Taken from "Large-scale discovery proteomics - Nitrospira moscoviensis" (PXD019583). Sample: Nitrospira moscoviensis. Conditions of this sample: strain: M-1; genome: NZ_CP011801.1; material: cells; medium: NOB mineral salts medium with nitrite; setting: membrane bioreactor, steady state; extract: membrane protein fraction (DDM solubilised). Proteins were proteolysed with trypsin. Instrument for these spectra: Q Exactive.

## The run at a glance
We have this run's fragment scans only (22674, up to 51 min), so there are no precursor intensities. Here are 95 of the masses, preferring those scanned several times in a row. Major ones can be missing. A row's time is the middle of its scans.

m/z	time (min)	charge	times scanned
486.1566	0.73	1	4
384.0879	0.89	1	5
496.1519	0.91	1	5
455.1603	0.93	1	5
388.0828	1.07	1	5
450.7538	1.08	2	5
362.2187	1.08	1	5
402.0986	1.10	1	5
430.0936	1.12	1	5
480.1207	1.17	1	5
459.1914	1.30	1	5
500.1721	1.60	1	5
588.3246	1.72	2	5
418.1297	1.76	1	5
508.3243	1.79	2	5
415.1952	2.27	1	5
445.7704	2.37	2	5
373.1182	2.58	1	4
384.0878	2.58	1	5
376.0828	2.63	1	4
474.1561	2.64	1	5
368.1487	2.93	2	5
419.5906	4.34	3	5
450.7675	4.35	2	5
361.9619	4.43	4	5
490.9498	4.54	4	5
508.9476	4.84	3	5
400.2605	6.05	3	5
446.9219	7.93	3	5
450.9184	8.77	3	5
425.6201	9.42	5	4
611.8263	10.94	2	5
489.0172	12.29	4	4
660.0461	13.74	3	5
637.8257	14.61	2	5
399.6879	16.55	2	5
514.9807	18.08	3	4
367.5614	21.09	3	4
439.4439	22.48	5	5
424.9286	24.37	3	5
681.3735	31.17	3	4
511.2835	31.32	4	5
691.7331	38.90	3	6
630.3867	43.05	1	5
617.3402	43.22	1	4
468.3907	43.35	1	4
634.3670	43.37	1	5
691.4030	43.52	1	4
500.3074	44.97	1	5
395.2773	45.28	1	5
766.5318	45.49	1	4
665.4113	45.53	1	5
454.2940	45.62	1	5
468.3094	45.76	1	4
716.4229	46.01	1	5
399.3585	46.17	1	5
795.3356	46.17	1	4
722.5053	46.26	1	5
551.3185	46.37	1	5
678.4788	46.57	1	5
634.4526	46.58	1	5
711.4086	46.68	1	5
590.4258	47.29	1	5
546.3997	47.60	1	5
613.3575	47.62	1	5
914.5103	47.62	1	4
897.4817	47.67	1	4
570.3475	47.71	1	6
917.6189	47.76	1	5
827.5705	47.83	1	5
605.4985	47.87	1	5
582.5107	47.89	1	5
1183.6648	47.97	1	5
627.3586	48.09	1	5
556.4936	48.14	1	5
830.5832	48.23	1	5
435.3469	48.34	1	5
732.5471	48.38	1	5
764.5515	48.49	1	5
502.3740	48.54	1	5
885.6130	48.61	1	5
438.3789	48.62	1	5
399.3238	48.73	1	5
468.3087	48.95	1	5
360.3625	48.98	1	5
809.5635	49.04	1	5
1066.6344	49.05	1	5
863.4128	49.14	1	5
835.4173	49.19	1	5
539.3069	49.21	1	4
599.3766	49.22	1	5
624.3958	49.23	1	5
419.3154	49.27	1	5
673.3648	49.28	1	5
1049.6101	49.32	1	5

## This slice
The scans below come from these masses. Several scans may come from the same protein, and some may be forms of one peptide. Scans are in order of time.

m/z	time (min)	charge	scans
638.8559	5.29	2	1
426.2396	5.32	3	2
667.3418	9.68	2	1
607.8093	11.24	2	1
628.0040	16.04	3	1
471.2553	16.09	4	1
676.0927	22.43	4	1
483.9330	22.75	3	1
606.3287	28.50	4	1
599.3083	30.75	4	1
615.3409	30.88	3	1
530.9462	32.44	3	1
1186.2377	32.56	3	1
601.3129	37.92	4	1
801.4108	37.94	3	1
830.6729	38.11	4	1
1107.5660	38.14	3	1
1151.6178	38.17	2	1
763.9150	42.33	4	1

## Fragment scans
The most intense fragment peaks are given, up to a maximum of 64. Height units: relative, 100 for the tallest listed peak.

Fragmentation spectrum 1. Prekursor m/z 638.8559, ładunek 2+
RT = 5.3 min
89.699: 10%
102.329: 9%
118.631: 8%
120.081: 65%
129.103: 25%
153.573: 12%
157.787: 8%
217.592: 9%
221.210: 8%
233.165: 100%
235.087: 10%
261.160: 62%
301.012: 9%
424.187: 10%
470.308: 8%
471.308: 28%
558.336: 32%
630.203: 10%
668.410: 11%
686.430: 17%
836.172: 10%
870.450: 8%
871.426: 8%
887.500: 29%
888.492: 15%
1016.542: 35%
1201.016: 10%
Labelled peaks:
  471.308 y4
  558.336 y5
  686.430 y6
  887.500 y8
  1016.542 y9
  261.160 b2
  129.103 y1-H2O
  668.410 y6-H2O
  233.165 a2
  120.081 imm F
Plausible peptides:
- FLESNKSPARK, 99%
Protein: Isocitrate dehydrogenase [NADP] (idh, A0A0K2G8E9)

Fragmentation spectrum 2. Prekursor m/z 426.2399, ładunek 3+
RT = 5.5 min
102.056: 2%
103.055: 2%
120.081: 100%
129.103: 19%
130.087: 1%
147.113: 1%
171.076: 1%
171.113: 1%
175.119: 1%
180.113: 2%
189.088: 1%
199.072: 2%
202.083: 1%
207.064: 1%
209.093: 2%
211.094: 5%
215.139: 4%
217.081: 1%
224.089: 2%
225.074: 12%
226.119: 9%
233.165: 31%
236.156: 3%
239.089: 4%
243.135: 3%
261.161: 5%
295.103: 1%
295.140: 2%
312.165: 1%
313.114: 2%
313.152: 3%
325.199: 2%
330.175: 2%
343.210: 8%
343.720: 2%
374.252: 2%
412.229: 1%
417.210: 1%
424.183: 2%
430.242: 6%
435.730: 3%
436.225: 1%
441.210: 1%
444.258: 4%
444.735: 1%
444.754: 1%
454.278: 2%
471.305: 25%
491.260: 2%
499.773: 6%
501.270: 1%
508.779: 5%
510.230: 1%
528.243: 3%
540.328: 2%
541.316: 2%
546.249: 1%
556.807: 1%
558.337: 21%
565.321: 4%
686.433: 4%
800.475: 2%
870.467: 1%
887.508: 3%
Same neutral mass as scan 1, in a different charge state and at about the same time. Recurring here: scan 1's b2, y4, y5, y6 and y8.
Labelled peaks:
  147.113 y1
  374.252 y3
  471.305 y4
  236.156 y4²⁺
  558.337 y5
  686.433 y6
  343.720 y6²⁺
  800.475 y7
  887.508 y8
  444.258 y8²⁺
  508.779 y9²⁺
  565.321 y10²⁺
  261.161 b2
  129.103 y1-H2O
  130.087 y1-NH3
  454.278 y4-NH3
  540.328 y5-H2O
  541.316 y5-NH3
  499.773 y9-H2O²⁺
  233.165 a2
  189.088 int ES-CO
  199.072 int ES-H2O
  202.083 int SN
  215.139 int LE-CO
  217.081 int ES
  243.135 int LE
  325.199 int PAR
  412.229 int SPAR
  417.210 int SNKS
  102.056 imm E
  120.081 imm F
Plausible peptides:
- FLESNKSPARK, 99%
Protein: Isocitrate dehydrogenase [NADP] (idh, A0A0K2G8E9)

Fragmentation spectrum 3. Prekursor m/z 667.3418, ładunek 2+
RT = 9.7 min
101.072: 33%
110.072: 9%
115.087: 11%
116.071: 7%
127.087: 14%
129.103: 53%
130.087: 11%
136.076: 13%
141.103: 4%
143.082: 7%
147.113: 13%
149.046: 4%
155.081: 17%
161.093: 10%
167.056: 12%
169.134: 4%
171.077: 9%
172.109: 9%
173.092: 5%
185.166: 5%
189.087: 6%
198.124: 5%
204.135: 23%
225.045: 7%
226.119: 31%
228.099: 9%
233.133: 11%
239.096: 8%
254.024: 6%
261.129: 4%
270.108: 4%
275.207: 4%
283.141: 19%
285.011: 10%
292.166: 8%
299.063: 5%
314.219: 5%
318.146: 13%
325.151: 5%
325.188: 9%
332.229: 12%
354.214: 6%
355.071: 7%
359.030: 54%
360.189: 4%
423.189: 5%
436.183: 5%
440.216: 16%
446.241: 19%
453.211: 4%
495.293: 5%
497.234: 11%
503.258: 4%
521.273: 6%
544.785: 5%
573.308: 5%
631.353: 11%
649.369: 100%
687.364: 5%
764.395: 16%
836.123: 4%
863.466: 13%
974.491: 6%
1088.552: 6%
Labelled peaks:
  147.113 y1
  204.135 y2
  332.229 y3
  495.293 y4
  649.369 y6
  325.188 y6²⁺
  764.395 y7
  863.466 y8
  189.087 b2
  129.103 y1-H2O
  130.087 y1-NH3
  314.219 y3-H2O
  974.491 y9-NH3
  171.077 b2-H2O
  228.099 b3-H2O
  325.151 b4-H2O
  453.211 b5-H2O
  161.093 a2
  270.108 int DPG
  283.141 int GPQ
  318.146 int PGY
  440.216 int PQVD
  446.241 int PGYK
  101.072 imm Q
  136.076 imm Y
Plausible peptides:
- STGPQVDPGYKGK, 99%
Protein: Putative dCTP deaminase (NITMOv2_3786, A0A0K2GHR9)

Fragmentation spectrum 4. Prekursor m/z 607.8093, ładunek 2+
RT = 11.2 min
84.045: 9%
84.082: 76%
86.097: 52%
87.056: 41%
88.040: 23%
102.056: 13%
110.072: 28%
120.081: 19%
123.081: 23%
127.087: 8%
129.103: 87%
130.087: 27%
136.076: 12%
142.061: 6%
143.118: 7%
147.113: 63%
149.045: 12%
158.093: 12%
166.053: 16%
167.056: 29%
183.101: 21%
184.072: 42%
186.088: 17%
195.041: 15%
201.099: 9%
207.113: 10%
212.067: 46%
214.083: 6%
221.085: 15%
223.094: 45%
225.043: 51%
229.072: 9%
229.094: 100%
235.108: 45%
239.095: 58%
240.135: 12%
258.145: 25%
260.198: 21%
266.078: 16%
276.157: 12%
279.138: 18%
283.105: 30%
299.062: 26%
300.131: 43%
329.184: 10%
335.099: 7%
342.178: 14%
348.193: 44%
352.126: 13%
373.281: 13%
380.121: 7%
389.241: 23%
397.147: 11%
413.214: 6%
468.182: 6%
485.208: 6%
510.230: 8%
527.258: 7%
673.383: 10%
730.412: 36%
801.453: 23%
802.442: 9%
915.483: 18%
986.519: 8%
Labelled peaks:
  147.113 y1
  276.157 y2
  389.241 y3
  673.383 y6
  730.412 y7
  801.453 y8
  915.483 y9
  986.519 y10
  229.094 b2
  300.131 b3
  485.208 b5
  129.103 y1-H2O
  130.087 y1-NH3
  258.145 y2-H2O
  212.067 b2-NH3
  283.105 b3-NH3
  397.147 b4-NH3
  468.182 b5-NH3
  87.056 a1
  201.099 a2
  186.088 int AGG
  342.178 int GGNI
  84.045 imm E-H2O
  84.082 imm K-NH3
  86.097 imm L/I
  102.056 imm E
Plausible peptides:
- NNANAGGNILEK, 99%
Protein: Cation efflux system protein CzcA (czcA, A0A0K2GDU9)

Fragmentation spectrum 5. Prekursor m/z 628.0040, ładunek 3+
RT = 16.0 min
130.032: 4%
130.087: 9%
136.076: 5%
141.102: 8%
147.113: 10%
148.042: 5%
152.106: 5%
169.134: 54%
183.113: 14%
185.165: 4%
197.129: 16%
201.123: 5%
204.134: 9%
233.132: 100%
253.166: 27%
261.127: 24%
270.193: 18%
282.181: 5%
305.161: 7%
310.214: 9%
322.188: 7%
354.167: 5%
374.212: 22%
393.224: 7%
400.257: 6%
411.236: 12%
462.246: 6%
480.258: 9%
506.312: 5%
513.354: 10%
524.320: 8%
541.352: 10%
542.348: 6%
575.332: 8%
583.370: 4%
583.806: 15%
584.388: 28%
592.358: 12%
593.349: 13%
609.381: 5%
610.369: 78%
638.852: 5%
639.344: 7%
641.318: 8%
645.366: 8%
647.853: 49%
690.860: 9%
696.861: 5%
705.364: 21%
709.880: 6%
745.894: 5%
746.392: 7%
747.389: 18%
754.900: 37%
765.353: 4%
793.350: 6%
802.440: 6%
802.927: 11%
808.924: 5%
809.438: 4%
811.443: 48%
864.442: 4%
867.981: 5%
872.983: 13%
Labelled peaks:
  147.113 y1
  204.134 y2
  645.366 y6
  647.853 y11²⁺
  705.364 y12²⁺
  754.900 y13²⁺
  811.443 y14²⁺
  867.981 y15²⁺
  261.127 b2
  374.212 b3
  130.087 y1-NH3
  638.852 y11-H2O²⁺
  639.344 y11-NH3²⁺
  745.894 y13-H2O²⁺
  746.392 y13-NH3²⁺
  802.440 y14-H2O²⁺
  802.927 y14-NH3²⁺
  197.129 b2-CH4SO
  310.214 b3-CH4SO
  233.132 a2
  270.193 int IR
Plausible peptides:
- M[Oxidation]ILVDHQIRDAVRDGK, 99%
Protein: Putative dCTP deaminase (NITMOv2_3786, A0A0K2GHR9)

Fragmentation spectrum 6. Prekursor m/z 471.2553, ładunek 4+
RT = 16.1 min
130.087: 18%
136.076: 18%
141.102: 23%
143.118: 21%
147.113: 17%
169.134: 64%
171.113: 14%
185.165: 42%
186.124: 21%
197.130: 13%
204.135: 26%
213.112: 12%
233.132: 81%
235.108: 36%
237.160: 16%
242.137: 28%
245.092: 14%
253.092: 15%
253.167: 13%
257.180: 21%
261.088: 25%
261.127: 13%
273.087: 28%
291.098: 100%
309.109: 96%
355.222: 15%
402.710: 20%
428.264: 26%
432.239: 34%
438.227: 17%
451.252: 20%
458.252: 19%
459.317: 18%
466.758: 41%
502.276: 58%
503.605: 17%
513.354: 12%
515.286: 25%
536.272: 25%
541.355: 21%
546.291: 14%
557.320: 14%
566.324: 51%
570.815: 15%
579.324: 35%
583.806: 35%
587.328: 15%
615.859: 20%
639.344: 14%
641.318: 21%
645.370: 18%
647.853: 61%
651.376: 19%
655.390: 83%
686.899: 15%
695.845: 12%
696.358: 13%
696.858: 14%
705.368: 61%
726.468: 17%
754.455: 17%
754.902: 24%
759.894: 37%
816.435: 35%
Same neutral mass as scan 5, in a different charge state and at about the same time. Recurring here: that scan's b2, y1, y2, y6, y11²⁺, y12²⁺ and y13²⁺.
Labelled peaks:
  147.113 y1
  204.135 y2
  645.370 y6
  579.324 y10²⁺
  647.853 y11²⁺
  432.239 y11³⁺
  705.368 y12²⁺
  754.902 y13²⁺
  503.605 y13³⁺
  261.127 b2
  130.087 y1-NH3
  186.124 y2-H2O
  570.815 y10-NH3²⁺
  639.344 y11-NH3²⁺
  696.358 y12-H2O²⁺
  696.858 y12-NH3²⁺
  197.130 b2-CH4SO
  233.132 a2
  466.758 p-H2O⁴⁺
Plausible peptides:
- M[Oxidation]ILVDHQIRDAVRDGK, 99%
Protein: Putative dCTP deaminase (NITMOv2_3786, A0A0K2GHR9)

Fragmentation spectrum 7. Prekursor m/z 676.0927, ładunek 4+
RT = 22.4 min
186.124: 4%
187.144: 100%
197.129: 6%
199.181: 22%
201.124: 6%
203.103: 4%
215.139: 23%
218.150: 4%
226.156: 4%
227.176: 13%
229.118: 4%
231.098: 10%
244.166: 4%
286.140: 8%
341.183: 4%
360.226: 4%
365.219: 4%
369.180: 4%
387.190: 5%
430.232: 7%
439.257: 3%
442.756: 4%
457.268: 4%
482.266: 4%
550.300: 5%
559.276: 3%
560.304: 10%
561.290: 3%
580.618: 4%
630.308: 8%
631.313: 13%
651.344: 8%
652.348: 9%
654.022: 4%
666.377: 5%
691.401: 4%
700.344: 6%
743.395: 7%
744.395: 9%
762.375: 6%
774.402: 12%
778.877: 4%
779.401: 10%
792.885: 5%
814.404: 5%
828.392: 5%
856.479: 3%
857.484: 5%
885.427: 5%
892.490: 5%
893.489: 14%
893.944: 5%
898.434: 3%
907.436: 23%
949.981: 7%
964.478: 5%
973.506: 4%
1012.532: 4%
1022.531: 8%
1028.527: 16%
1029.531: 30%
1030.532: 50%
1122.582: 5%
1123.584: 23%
Labelled peaks:
  360.226 y3
  560.304 y5
  774.402 y7
  651.344 y14²⁺
  197.129 b2
  700.344 b11²⁺
  792.885 b14²⁺
  828.392 b15²⁺
  907.436 b17²⁺
  1028.527 y10-NH3
  898.434 b17-H2O²⁺
  1029.531 y10-NH3 13C
Plausible peptides:
- PVYQYRGYRTDGGAATGIVDAENVK as its M+1 isotope, 90%
Protein: General secretion pathway protein F (gspF, A0A0K2GC48)

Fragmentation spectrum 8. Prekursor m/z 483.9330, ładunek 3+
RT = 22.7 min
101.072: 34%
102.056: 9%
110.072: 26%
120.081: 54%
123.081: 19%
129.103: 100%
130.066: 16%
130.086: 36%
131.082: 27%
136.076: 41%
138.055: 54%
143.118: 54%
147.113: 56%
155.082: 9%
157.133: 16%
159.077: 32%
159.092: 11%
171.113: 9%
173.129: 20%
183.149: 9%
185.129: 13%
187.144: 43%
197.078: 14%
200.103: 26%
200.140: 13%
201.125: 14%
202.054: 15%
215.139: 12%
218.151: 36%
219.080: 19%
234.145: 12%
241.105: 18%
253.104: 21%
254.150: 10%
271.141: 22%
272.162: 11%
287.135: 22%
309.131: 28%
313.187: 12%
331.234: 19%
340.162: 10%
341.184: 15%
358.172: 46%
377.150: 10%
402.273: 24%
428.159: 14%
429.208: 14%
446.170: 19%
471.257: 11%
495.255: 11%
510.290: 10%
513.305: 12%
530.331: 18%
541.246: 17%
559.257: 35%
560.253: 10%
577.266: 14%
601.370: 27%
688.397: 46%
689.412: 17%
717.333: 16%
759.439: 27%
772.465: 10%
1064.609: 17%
Labelled peaks:
  147.113 y1
  218.151 y2
  331.234 y3
  402.273 y4
  530.331 y5
  601.370 y6
  688.397 y7
  759.439 y8
  219.080 b2
  377.150 b4
  577.266 b6
  129.103 y1-H2O
  130.086 y1-NH3
  200.140 y2-H2O
  201.125 y2-NH3
  513.305 y5-NH3
  155.082 b2-CH4SO
  559.257 b6-H2O
  254.150 int TGL-H2O
  271.141 int AQA
  272.162 int TGL
  287.135 int SAQ
  313.187 int QAI
  358.172 int ASAQ
  101.072 imm Q
Plausible peptides:
- AM[Oxidation]TGLSLASAQAIAK as its M+1 isotope, 99%
Protein: Tetracenomycin polyketide synthesis 8-O-methyl transferase TcmO (tcmO, A0A0K2GC41)

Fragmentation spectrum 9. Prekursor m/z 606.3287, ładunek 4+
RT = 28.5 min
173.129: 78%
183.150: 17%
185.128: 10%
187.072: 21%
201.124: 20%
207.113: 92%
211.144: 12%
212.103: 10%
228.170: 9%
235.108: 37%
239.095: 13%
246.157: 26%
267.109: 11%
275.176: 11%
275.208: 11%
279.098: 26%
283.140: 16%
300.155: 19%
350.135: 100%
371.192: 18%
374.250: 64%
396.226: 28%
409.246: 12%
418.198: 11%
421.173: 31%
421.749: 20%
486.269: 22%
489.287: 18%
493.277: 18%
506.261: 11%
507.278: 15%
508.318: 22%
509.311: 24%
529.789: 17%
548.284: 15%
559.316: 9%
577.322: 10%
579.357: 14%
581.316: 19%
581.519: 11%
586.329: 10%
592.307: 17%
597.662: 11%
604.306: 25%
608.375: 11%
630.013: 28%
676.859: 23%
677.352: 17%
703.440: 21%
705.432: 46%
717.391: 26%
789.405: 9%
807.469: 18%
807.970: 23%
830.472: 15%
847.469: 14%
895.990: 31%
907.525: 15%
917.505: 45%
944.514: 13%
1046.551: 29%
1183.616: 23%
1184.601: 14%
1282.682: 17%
Labelled peaks:
  374.250 y3
  604.306 y5
  717.391 y6
  830.472 y7
  917.505 y8
  1046.551 y9
  1183.616 y10
  592.307 y10²⁺
  1282.682 y11
  847.469 y16²⁺
  895.990 y17²⁺
  597.662 y17³⁺
  944.514 y18²⁺
  630.013 y18³⁺
  235.108 b2
  350.135 b3
  421.173 b4
  207.113 a2
  173.129 int SL-CO
  183.150 int LP-CO
  185.128 int AL
  187.072 int DA
  201.124 int SL
  211.144 int LP
  212.103 int PGG
  267.109 int HE
  279.098 int YD
  283.140 int PGGA
  300.155 int DAL
  396.226 int PGGAL
  493.277 int PPGGAL
  509.311 int PGGALI
Plausible peptides:
- AYDALPPGGALIVHESLIDDARK as its M+1 isotope, 99%
Protein: Tetracenomycin polyketide synthesis 8-O-methyl transferase TcmO (tcmO, A0A0K2GC41)

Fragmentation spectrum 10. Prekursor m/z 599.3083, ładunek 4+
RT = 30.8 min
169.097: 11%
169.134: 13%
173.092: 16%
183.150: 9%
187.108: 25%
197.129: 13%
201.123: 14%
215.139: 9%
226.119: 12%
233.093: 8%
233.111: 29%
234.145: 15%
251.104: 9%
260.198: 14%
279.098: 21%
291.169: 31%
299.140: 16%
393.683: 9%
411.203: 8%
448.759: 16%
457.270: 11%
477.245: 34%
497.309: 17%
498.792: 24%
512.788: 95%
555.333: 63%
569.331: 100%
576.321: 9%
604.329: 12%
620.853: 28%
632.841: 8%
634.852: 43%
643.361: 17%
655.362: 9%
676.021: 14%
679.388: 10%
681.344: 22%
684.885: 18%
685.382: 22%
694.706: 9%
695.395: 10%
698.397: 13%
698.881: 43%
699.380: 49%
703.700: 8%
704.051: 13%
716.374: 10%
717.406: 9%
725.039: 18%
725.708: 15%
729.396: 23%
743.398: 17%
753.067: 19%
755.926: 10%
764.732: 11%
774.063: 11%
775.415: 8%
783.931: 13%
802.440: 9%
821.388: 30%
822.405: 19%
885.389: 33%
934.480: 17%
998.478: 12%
Labelled peaks:
  234.145 y2
  291.169 y3
  477.245 y4
  681.344 y6
  885.389 y8
  998.478 y9
  173.092 b2
  448.759 b8²⁺
  512.788 b9²⁺
  569.331 b10²⁺
  634.852 b11²⁺
  698.881 b12²⁺
  783.931 b14²⁺
  934.480 y9-CH4SO
  695.395 b6-NH3
  775.415 b14-NH3²⁺
  699.380 b12²⁺ 13C
Plausible peptides:
- ATRRLNPSQIMQLGM[Oxidation]GFWGSK, 90%
Protein: Tetracenomycin polyketide synthesis 8-O-methyl transferase TcmO (tcmO, A0A0K2GC41)

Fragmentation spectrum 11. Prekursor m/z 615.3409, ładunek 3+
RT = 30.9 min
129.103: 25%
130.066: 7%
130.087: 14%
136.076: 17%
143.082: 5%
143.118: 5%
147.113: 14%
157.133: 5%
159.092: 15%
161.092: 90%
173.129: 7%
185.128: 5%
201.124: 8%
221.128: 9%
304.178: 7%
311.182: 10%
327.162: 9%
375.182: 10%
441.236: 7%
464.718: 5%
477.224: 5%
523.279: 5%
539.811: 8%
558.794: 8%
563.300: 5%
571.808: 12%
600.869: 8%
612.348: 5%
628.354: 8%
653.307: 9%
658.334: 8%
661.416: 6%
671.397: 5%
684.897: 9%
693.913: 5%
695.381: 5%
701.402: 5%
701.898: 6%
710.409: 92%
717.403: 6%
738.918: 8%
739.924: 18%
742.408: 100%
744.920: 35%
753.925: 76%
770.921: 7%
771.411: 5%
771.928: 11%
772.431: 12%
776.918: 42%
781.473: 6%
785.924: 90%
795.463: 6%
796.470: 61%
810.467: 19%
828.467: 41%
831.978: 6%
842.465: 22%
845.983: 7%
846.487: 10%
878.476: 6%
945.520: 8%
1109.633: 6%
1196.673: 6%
Labelled peaks:
  161.092 y2
  375.182 b3
  658.334 b6
  571.808 b10²⁺
  628.354 b11²⁺
  684.897 b12²⁺
  742.408 b13²⁺
  785.924 b14²⁺
  842.465 b15²⁺
  143.082 y2-H2O
  878.476 y16-NH3²⁺
  311.182 b3-CH4SO
  695.381 b7-CH4SO
  563.300 b10-NH3²⁺
  776.918 b14-H2O²⁺
Plausible peptides:
- AM[Oxidation]RPSVTLNRIIDSIAA, 99%
Protein: Isocitrate dehydrogenase [NADP] (idh, A0A0K2G8E9)

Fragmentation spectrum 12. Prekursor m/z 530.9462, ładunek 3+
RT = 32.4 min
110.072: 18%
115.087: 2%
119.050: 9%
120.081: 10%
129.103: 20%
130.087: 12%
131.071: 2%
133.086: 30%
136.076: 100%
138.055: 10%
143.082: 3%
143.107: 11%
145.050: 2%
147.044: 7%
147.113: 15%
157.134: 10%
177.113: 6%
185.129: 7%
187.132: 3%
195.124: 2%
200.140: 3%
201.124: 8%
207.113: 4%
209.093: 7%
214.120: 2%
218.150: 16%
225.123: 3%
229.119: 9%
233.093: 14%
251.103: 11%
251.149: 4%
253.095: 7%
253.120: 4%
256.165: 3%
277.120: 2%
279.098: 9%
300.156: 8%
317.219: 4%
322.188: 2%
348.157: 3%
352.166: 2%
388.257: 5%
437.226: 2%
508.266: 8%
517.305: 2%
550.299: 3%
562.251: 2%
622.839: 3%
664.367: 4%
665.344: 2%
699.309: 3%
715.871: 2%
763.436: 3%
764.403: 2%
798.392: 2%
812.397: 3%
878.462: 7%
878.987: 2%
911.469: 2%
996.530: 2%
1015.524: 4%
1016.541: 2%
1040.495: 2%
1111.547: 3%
Labelled peaks:
  147.113 y1
  218.150 y2
  317.219 y3
  388.257 y4
  664.367 y6
  763.436 y7
  878.462 y8
  1015.524 y9
  508.266 y9²⁺
  279.098 b2
  129.103 y1-H2O
  130.087 y1-NH3
  200.140 y2-H2O
  201.124 y2-NH3
  251.103 a2
  157.134 int LA-CO
  185.129 int LA
  229.119 int DL
  251.149 int LH
  253.095 int HD
  277.120 int FE
  300.156 int DLA
  322.188 int ALH
  348.157 int FEA
  110.072 imm H
  120.081 imm F
  136.076 imm Y
Plausible peptides:
- YDLALHDVFEAVAK, 99%
Protein: Cation efflux system protein CzcA (czcA, A0A0K2GDU9)

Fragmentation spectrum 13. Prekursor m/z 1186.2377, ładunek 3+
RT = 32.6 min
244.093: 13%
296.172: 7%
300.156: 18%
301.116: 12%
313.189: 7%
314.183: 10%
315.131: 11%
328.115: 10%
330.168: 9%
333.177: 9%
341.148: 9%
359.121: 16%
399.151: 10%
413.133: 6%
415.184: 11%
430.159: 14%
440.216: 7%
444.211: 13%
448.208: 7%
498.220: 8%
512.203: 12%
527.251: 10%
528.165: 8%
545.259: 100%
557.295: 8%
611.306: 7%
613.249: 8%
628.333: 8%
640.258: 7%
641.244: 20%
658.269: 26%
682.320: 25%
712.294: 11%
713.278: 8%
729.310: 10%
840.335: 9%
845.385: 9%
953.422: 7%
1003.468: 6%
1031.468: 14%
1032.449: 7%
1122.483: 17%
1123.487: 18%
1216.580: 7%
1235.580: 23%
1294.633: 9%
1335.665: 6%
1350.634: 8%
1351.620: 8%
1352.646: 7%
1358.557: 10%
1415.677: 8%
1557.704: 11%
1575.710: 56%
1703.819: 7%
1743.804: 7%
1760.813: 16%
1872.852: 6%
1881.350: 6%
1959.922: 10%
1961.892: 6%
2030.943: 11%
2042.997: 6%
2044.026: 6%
Labelled peaks:
  333.177 y3
  448.208 y4
  545.259 y5
  682.320 y6
  845.385 y7
  1122.483 y10
  1235.580 y11
  1575.710 y14
  1703.819 y15
  1760.813 y16
  1959.922 y18
  2030.943 y19
  300.156 b3
  415.184 b4
  658.269 b6
  729.310 b7
  527.251 y5-H2O
  1557.704 y14-H2O
  1743.804 y16-NH3
  512.203 b5-NH3
  640.258 b6-H2O
  641.244 b6-NH3
  840.335 b8-NH3
  953.422 b9-NH3
  244.093 int NE
  301.116 int ADN
  313.189 int AQI
  314.183 int QGK
  315.131 int NEA
  328.115 int PDD
  330.168 int SEL
  341.148 int PQD
  359.121 int DNE
  399.151 int PDDA
  430.159 int ADNE
  444.211 int INSE
  1123.487 y10 13C
Plausible peptides:
- DLADNEAQINSELLAAQGKPQDIGGYYHPDDAK, 99%
Protein: Isocitrate dehydrogenase [NADP] (idh, A0A0K2G8E9)

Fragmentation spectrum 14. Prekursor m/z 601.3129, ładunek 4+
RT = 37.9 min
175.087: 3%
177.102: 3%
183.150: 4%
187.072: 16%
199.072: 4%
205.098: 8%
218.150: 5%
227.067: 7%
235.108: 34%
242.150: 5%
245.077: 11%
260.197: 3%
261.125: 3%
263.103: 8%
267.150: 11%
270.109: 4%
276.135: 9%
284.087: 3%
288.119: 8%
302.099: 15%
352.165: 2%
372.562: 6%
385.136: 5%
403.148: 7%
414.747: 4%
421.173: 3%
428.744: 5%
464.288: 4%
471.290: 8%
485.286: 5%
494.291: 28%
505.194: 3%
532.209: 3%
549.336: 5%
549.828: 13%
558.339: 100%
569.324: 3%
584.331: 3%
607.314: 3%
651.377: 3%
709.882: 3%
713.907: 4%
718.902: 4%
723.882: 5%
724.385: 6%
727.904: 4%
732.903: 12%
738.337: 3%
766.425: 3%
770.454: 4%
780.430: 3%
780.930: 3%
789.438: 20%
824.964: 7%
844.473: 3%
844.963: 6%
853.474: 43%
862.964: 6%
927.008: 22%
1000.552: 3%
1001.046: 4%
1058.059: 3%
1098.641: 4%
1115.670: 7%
Labelled peaks:
  260.197 y2
  464.288 y4
  1115.670 y9
  558.339 y9²⁺
  372.562 y9³⁺
  651.377 y11²⁺
  732.903 y12²⁺
  789.438 y13²⁺
  824.964 y14²⁺
  853.474 y15²⁺
  569.324 y15³⁺
  927.008 y16²⁺
  1000.552 y17²⁺
  1058.059 y18²⁺
  288.119 b3
  403.148 b4
  1098.641 y9-NH3
  549.336 y9-H2O²⁺
  549.828 y9-NH3²⁺
  724.385 y12-NH3²⁺
  780.930 y13-NH3²⁺
  844.473 y15-H2O²⁺
  844.963 y15-NH3²⁺
  270.109 b3-H2O
  385.136 b4-H2O
  532.209 b5-H2O
  177.102 int FG-CO
  187.072 int GE
  205.098 int FG
  227.067 int ED-H2O
  235.108 int YA
  242.150 int GAL
  245.077 int ED
  263.103 int DF
  276.135 int FGA
  284.087 int GED-H2O
  302.099 int GED
  352.165 int FFG
  1001.046 y17²⁺ 13C
Plausible peptides:
- TGEDFFGALYADPRRLEGFLK, 99%
Protein: Tetracenomycin polyketide synthesis 8-O-methyl transferase TcmO (tcmO, A0A0K2GC41)

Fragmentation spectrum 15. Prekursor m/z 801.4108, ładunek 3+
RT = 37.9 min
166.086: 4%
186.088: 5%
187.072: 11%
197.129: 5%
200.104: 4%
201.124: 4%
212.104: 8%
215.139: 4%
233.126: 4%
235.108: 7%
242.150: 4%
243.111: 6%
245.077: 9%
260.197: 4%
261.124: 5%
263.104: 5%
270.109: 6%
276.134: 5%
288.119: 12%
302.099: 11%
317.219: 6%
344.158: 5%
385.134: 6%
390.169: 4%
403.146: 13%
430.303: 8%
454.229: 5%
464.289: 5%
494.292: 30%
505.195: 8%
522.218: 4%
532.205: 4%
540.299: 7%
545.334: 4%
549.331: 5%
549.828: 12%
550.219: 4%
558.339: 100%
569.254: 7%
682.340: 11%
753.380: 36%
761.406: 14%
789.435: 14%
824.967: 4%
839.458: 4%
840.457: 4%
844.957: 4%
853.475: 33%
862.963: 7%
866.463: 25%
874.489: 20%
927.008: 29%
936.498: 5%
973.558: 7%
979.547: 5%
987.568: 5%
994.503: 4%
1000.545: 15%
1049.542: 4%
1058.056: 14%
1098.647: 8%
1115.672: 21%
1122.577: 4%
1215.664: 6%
The same neutral mass as scan 14, in a different charge state and at about the same time. Shared peaks include scan 14's y4, y9, y9²⁺, y14²⁺, y15²⁺, y16²⁺, y17²⁺ and y18²⁺.
Labelled peaks:
  260.197 y2
  464.289 y4
  1115.672 y9
  558.339 y9²⁺
  824.967 y14²⁺
  853.475 y15²⁺
  927.008 y16²⁺
  1000.545 y17²⁺
  1058.056 y18²⁺
  1122.577 y19²⁺
  288.119 b3
  403.146 b4
  550.219 b5
  1098.647 y9-NH3
  549.331 y9-H2O²⁺
  549.828 y9-NH3²⁺
  844.957 y15-NH3²⁺
  1049.542 y18-NH3²⁺
  270.109 b3-H2O
  385.134 b4-H2O
  532.205 b5-H2O
  522.218 a5
  187.072 int GE
  235.108 int YA
  242.150 int GAL
  245.077 int ED
  263.104 int DF
  276.134 int FGA
  302.099 int GED
Plausible peptides:
- TGEDFFGALYADPRRLEGFLK, 99%
Protein: Tetracenomycin polyketide synthesis 8-O-methyl transferase TcmO (tcmO, A0A0K2GC41)

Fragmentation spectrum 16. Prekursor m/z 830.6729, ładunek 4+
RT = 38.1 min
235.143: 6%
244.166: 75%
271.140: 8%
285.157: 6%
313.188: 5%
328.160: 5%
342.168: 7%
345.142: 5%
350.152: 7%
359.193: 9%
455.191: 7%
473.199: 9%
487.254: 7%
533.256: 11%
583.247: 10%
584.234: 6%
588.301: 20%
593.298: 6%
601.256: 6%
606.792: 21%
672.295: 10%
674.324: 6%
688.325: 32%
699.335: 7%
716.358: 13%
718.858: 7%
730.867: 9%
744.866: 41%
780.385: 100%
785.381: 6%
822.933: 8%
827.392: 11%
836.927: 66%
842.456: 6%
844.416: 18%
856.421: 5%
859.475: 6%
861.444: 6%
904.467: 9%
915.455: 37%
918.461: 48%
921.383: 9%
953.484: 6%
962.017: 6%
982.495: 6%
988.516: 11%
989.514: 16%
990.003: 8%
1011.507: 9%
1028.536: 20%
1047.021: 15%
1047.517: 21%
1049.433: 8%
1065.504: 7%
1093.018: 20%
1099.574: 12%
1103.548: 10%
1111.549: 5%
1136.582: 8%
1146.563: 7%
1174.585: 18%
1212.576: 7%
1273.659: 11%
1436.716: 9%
Labelled peaks:
  244.166 y2
  359.193 y3
  487.254 y4
  588.301 y5
  716.358 y6
  844.416 y7
  915.455 y8
  1028.536 y9
  1099.574 y10
  1065.504 b10
  533.256 b10²⁺
  1212.576 b11
  606.792 b11²⁺
  688.325 b12²⁺
  744.866 b13²⁺
  780.385 b14²⁺
  836.927 b15²⁺
  918.461 b16²⁺
  1011.507 b17²⁺
  1047.021 b18²⁺
  1146.563 b20²⁺
  342.168 y3-NH3
  699.335 y6-NH3
  827.392 y7-NH3
  271.140 int AQA
  313.188 int QAL
  328.160 int AQQ
  345.142 int TQD
  350.152 int YW
  473.199 int QTQD
  1047.517 b18²⁺ 13C
Plausible peptides:
- VGEIDNRGSHFYLALYWAQALAQQTQDPK, 99%
Protein: Isocitrate dehydrogenase [NADP] (idh, A0A0K2G8E9)

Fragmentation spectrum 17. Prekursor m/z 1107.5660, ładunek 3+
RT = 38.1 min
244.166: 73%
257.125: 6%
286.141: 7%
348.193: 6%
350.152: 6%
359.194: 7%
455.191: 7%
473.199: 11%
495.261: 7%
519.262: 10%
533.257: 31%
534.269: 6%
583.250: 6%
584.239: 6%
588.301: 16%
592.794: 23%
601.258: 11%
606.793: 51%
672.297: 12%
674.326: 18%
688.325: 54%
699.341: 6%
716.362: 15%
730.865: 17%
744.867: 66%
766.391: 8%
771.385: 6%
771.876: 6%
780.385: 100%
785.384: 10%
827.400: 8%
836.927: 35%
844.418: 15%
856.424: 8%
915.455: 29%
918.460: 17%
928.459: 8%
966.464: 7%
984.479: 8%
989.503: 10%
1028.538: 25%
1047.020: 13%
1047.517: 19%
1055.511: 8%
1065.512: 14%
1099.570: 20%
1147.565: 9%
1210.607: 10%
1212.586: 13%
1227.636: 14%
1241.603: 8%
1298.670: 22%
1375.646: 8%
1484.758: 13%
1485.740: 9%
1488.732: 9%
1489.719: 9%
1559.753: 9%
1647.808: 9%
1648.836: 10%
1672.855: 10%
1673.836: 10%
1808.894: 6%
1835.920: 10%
Labelled peaks:
  244.166 y2
  359.194 y3
  588.301 y5
  716.362 y6
  844.418 y7
  915.455 y8
  1028.538 y9
  1099.570 y10
  1227.636 y11
  1298.670 y12
  1484.758 y13
  1647.808 y14
  286.141 b3
  928.459 b9
  1065.512 b10
  533.257 b10²⁺
  1212.586 b11
  606.793 b11²⁺
  1375.646 b12
  688.325 b12²⁺
  1488.732 b13
  744.867 b13²⁺
  1559.753 b14
  780.385 b14²⁺
  1672.855 b15
  836.927 b15²⁺
  1835.920 b16
  918.460 b16²⁺
  1047.020 b18²⁺
  699.341 y6-NH3
  827.400 y7-NH3
  1210.607 y11-NH3
  766.391 b7-H2O
  771.385 b14-H2O²⁺
  771.876 b14-NH3²⁺
  257.125 int QQ
  348.193 int YLA
  350.152 int YW
  473.199 int QTQD
  495.261 int FYLA
  534.269 int ALYW
  1047.517 b18²⁺ 13C
Plausible peptides:
- VGEIDNRGSHFYLALYWAQALAQQTQDPK as its M+1 isotope, 99%
Protein: Isocitrate dehydrogenase [NADP] (idh, A0A0K2G8E9)

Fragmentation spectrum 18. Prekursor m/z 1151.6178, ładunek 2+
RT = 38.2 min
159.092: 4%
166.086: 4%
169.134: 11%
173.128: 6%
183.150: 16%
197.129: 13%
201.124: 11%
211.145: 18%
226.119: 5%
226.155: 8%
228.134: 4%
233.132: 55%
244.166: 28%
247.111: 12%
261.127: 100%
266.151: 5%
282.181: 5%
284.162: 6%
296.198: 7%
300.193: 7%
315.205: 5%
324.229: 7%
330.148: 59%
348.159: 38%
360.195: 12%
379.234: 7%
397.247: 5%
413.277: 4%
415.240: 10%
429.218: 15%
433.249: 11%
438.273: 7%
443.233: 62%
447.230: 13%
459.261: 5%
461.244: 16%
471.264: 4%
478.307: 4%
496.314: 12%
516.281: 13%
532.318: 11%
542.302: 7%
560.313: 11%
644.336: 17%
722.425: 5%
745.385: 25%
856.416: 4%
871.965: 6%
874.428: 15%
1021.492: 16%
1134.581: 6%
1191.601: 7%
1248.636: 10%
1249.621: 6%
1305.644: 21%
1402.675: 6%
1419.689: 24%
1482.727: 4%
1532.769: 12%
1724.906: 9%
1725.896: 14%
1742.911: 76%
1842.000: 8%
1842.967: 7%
Labelled peaks:
  244.166 y2
  315.205 y3
  459.261 y5
  516.281 y6
  644.336 y8
  745.385 y9
  874.428 y10
  1021.492 y11
  1134.581 y12
  1191.601 y13
  1248.636 y14
  1305.644 y15
  1419.689 y16
  1532.769 y17
  1742.911 y19
  871.965 y19²⁺
  261.127 b2
  348.159 b3
  461.244 b4
  560.313 b5
  226.155 y2-H2O
  856.416 y10-H2O
  1402.675 y16-NH3
  1724.906 y19-H2O
  1725.896 y19-NH3
  197.129 b2-CH4SO
  284.162 b3-CH4SO
  330.148 b3-H2O
  397.247 b4-CH4SO
  443.233 b4-H2O
  496.314 b5-CH4SO
  542.302 b5-H2O
  233.132 a2
  433.249 a4
  532.318 a5
  173.128 int LS-CO
  183.150 int PL-CO
  201.124 int LS
  211.145 int PL
  228.134 int LN
  282.181 int SIV-H2O
  300.193 int SIV
  324.229 int PLL
  413.277 int LSIV
  438.273 int PLLN
Plausible peptides:
- M[Oxidation]LSIVPLLNGGGLFETGAGGSAPK, 99%
Protein: Isocitrate dehydrogenase [NADP] (idh, A0A0K2G8E9)

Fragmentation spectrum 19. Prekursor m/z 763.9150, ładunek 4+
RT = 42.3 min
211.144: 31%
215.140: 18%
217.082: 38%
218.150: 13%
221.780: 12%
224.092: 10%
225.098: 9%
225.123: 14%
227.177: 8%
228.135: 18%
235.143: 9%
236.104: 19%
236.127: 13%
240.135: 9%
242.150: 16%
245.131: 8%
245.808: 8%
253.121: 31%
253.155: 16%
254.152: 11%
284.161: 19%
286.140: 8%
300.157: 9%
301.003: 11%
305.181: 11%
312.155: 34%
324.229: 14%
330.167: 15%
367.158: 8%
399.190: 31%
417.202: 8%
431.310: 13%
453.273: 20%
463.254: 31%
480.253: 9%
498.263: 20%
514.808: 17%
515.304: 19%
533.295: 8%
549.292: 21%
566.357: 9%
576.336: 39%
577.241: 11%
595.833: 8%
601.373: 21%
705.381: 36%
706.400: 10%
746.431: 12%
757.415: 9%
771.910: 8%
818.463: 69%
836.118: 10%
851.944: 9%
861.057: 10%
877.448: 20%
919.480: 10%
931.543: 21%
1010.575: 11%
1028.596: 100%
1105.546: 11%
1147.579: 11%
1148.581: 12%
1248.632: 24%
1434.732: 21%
Labelled peaks:
  218.150 y2
  305.181 y3
  463.254 y5
  576.336 y6
  705.381 y7
  818.463 y8
  931.543 y9
  1028.596 y10
  514.808 y10²⁺
  217.082 b2
  330.167 b3
  417.202 b4
  1434.732 b13
  1010.575 y10-H2O
  312.155 b3-H2O
  399.190 b4-H2O
  498.263 b5-H2O
  211.144 int PI
  215.140 int TI
  227.177 int IL
  245.131 int FP
  300.157 int EIG
  324.229 int PIL
  453.273 int PILE
  566.357 int PILEI
Plausible peptides:
- DTISVTGNVLRDYLTDLFPILEIGTSAK as its M+1 isotope, 90%
Protein: Isocitrate dehydrogenase [NADP] (idh, A0A0K2G8E9)

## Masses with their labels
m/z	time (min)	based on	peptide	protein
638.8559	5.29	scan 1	FLESNKSPARK	idh
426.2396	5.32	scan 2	FLESNKSPARK	idh
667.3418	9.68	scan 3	STGPQVDPGYKGK	Putative dCTP deaminase (A0A0K2GHR9)
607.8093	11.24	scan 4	NNANAGGNILEK	czcA
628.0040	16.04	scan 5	M[Oxidation]ILVDHQIRDAVRDGK	Putative dCTP deaminase (A0A0K2GHR9)
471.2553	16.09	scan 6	M[Oxidation]ILVDHQIRDAVRDGK	Putative dCTP deaminase (A0A0K2GHR9)
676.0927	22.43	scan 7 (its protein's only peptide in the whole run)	PVYQYRGYRTDGGAATGIVDAENVK as its M+1 isotope	gspF (rests on one peptide)
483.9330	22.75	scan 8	AM[Oxidation]TGLSLASAQAIAK as its M+1 isotope	tcmO
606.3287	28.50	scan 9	AYDALPPGGALIVHESLIDDARK as its M+1 isotope	tcmO
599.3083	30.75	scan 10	ATRRLNPSQIMQLGM[Oxidation]GFWGSK	tcmO
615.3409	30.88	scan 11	AM[Oxidation]RPSVTLNRIIDSIAA	idh
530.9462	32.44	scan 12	YDLALHDVFEAVAK	czcA
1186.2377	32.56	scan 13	DLADNEAQINSELLAAQGKPQDIGGYYHPDDAK	idh
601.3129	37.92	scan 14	TGEDFFGALYADPRRLEGFLK	tcmO
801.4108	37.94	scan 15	TGEDFFGALYADPRRLEGFLK	tcmO
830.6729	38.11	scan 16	VGEIDNRGSHFYLALYWAQALAQQTQDPK	idh
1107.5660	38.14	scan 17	VGEIDNRGSHFYLALYWAQALAQQTQDPK as its M+1 isotope	idh
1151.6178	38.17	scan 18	M[Oxidation]LSIVPLLNGGGLFETGAGGSAPK	idh
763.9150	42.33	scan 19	DTISVTGNVLRDYLTDLFPILEIGTSAK as its M+1 isotope	idh

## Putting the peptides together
- Scans 1, 2, 11, 13, 16, 17, 18 and 19: 6 peptides of Isocitrate dehydrogenase [NADP] (idh, A0A0K2G8E9). These scans cover residues 538-589, 641-680, 691-723 and 727-743 of its 743 residues.
- Scans 3, 5 and 6: 2 peptides of Putative dCTP deaminase (NITMOv2_3786, A0A0K2GHR9). These scans cover residues 1-16 and 101-113 of its 304 residues.
- Scans 4 and 12: 2 peptides of Cation efflux system protein CzcA (czcA, A0A0K2GDU9). These scans cover residues 206-231 of its 1055 residues.
- Scans 8, 9, 10, 14 and 15: 4 peptides of Tetracenomycin polyketide synthesis 8-O-methyl transferase TcmO (tcmO, A0A0K2GC41). These scans cover residues 2-22, 128-163 and 260-282 of its 337 residues.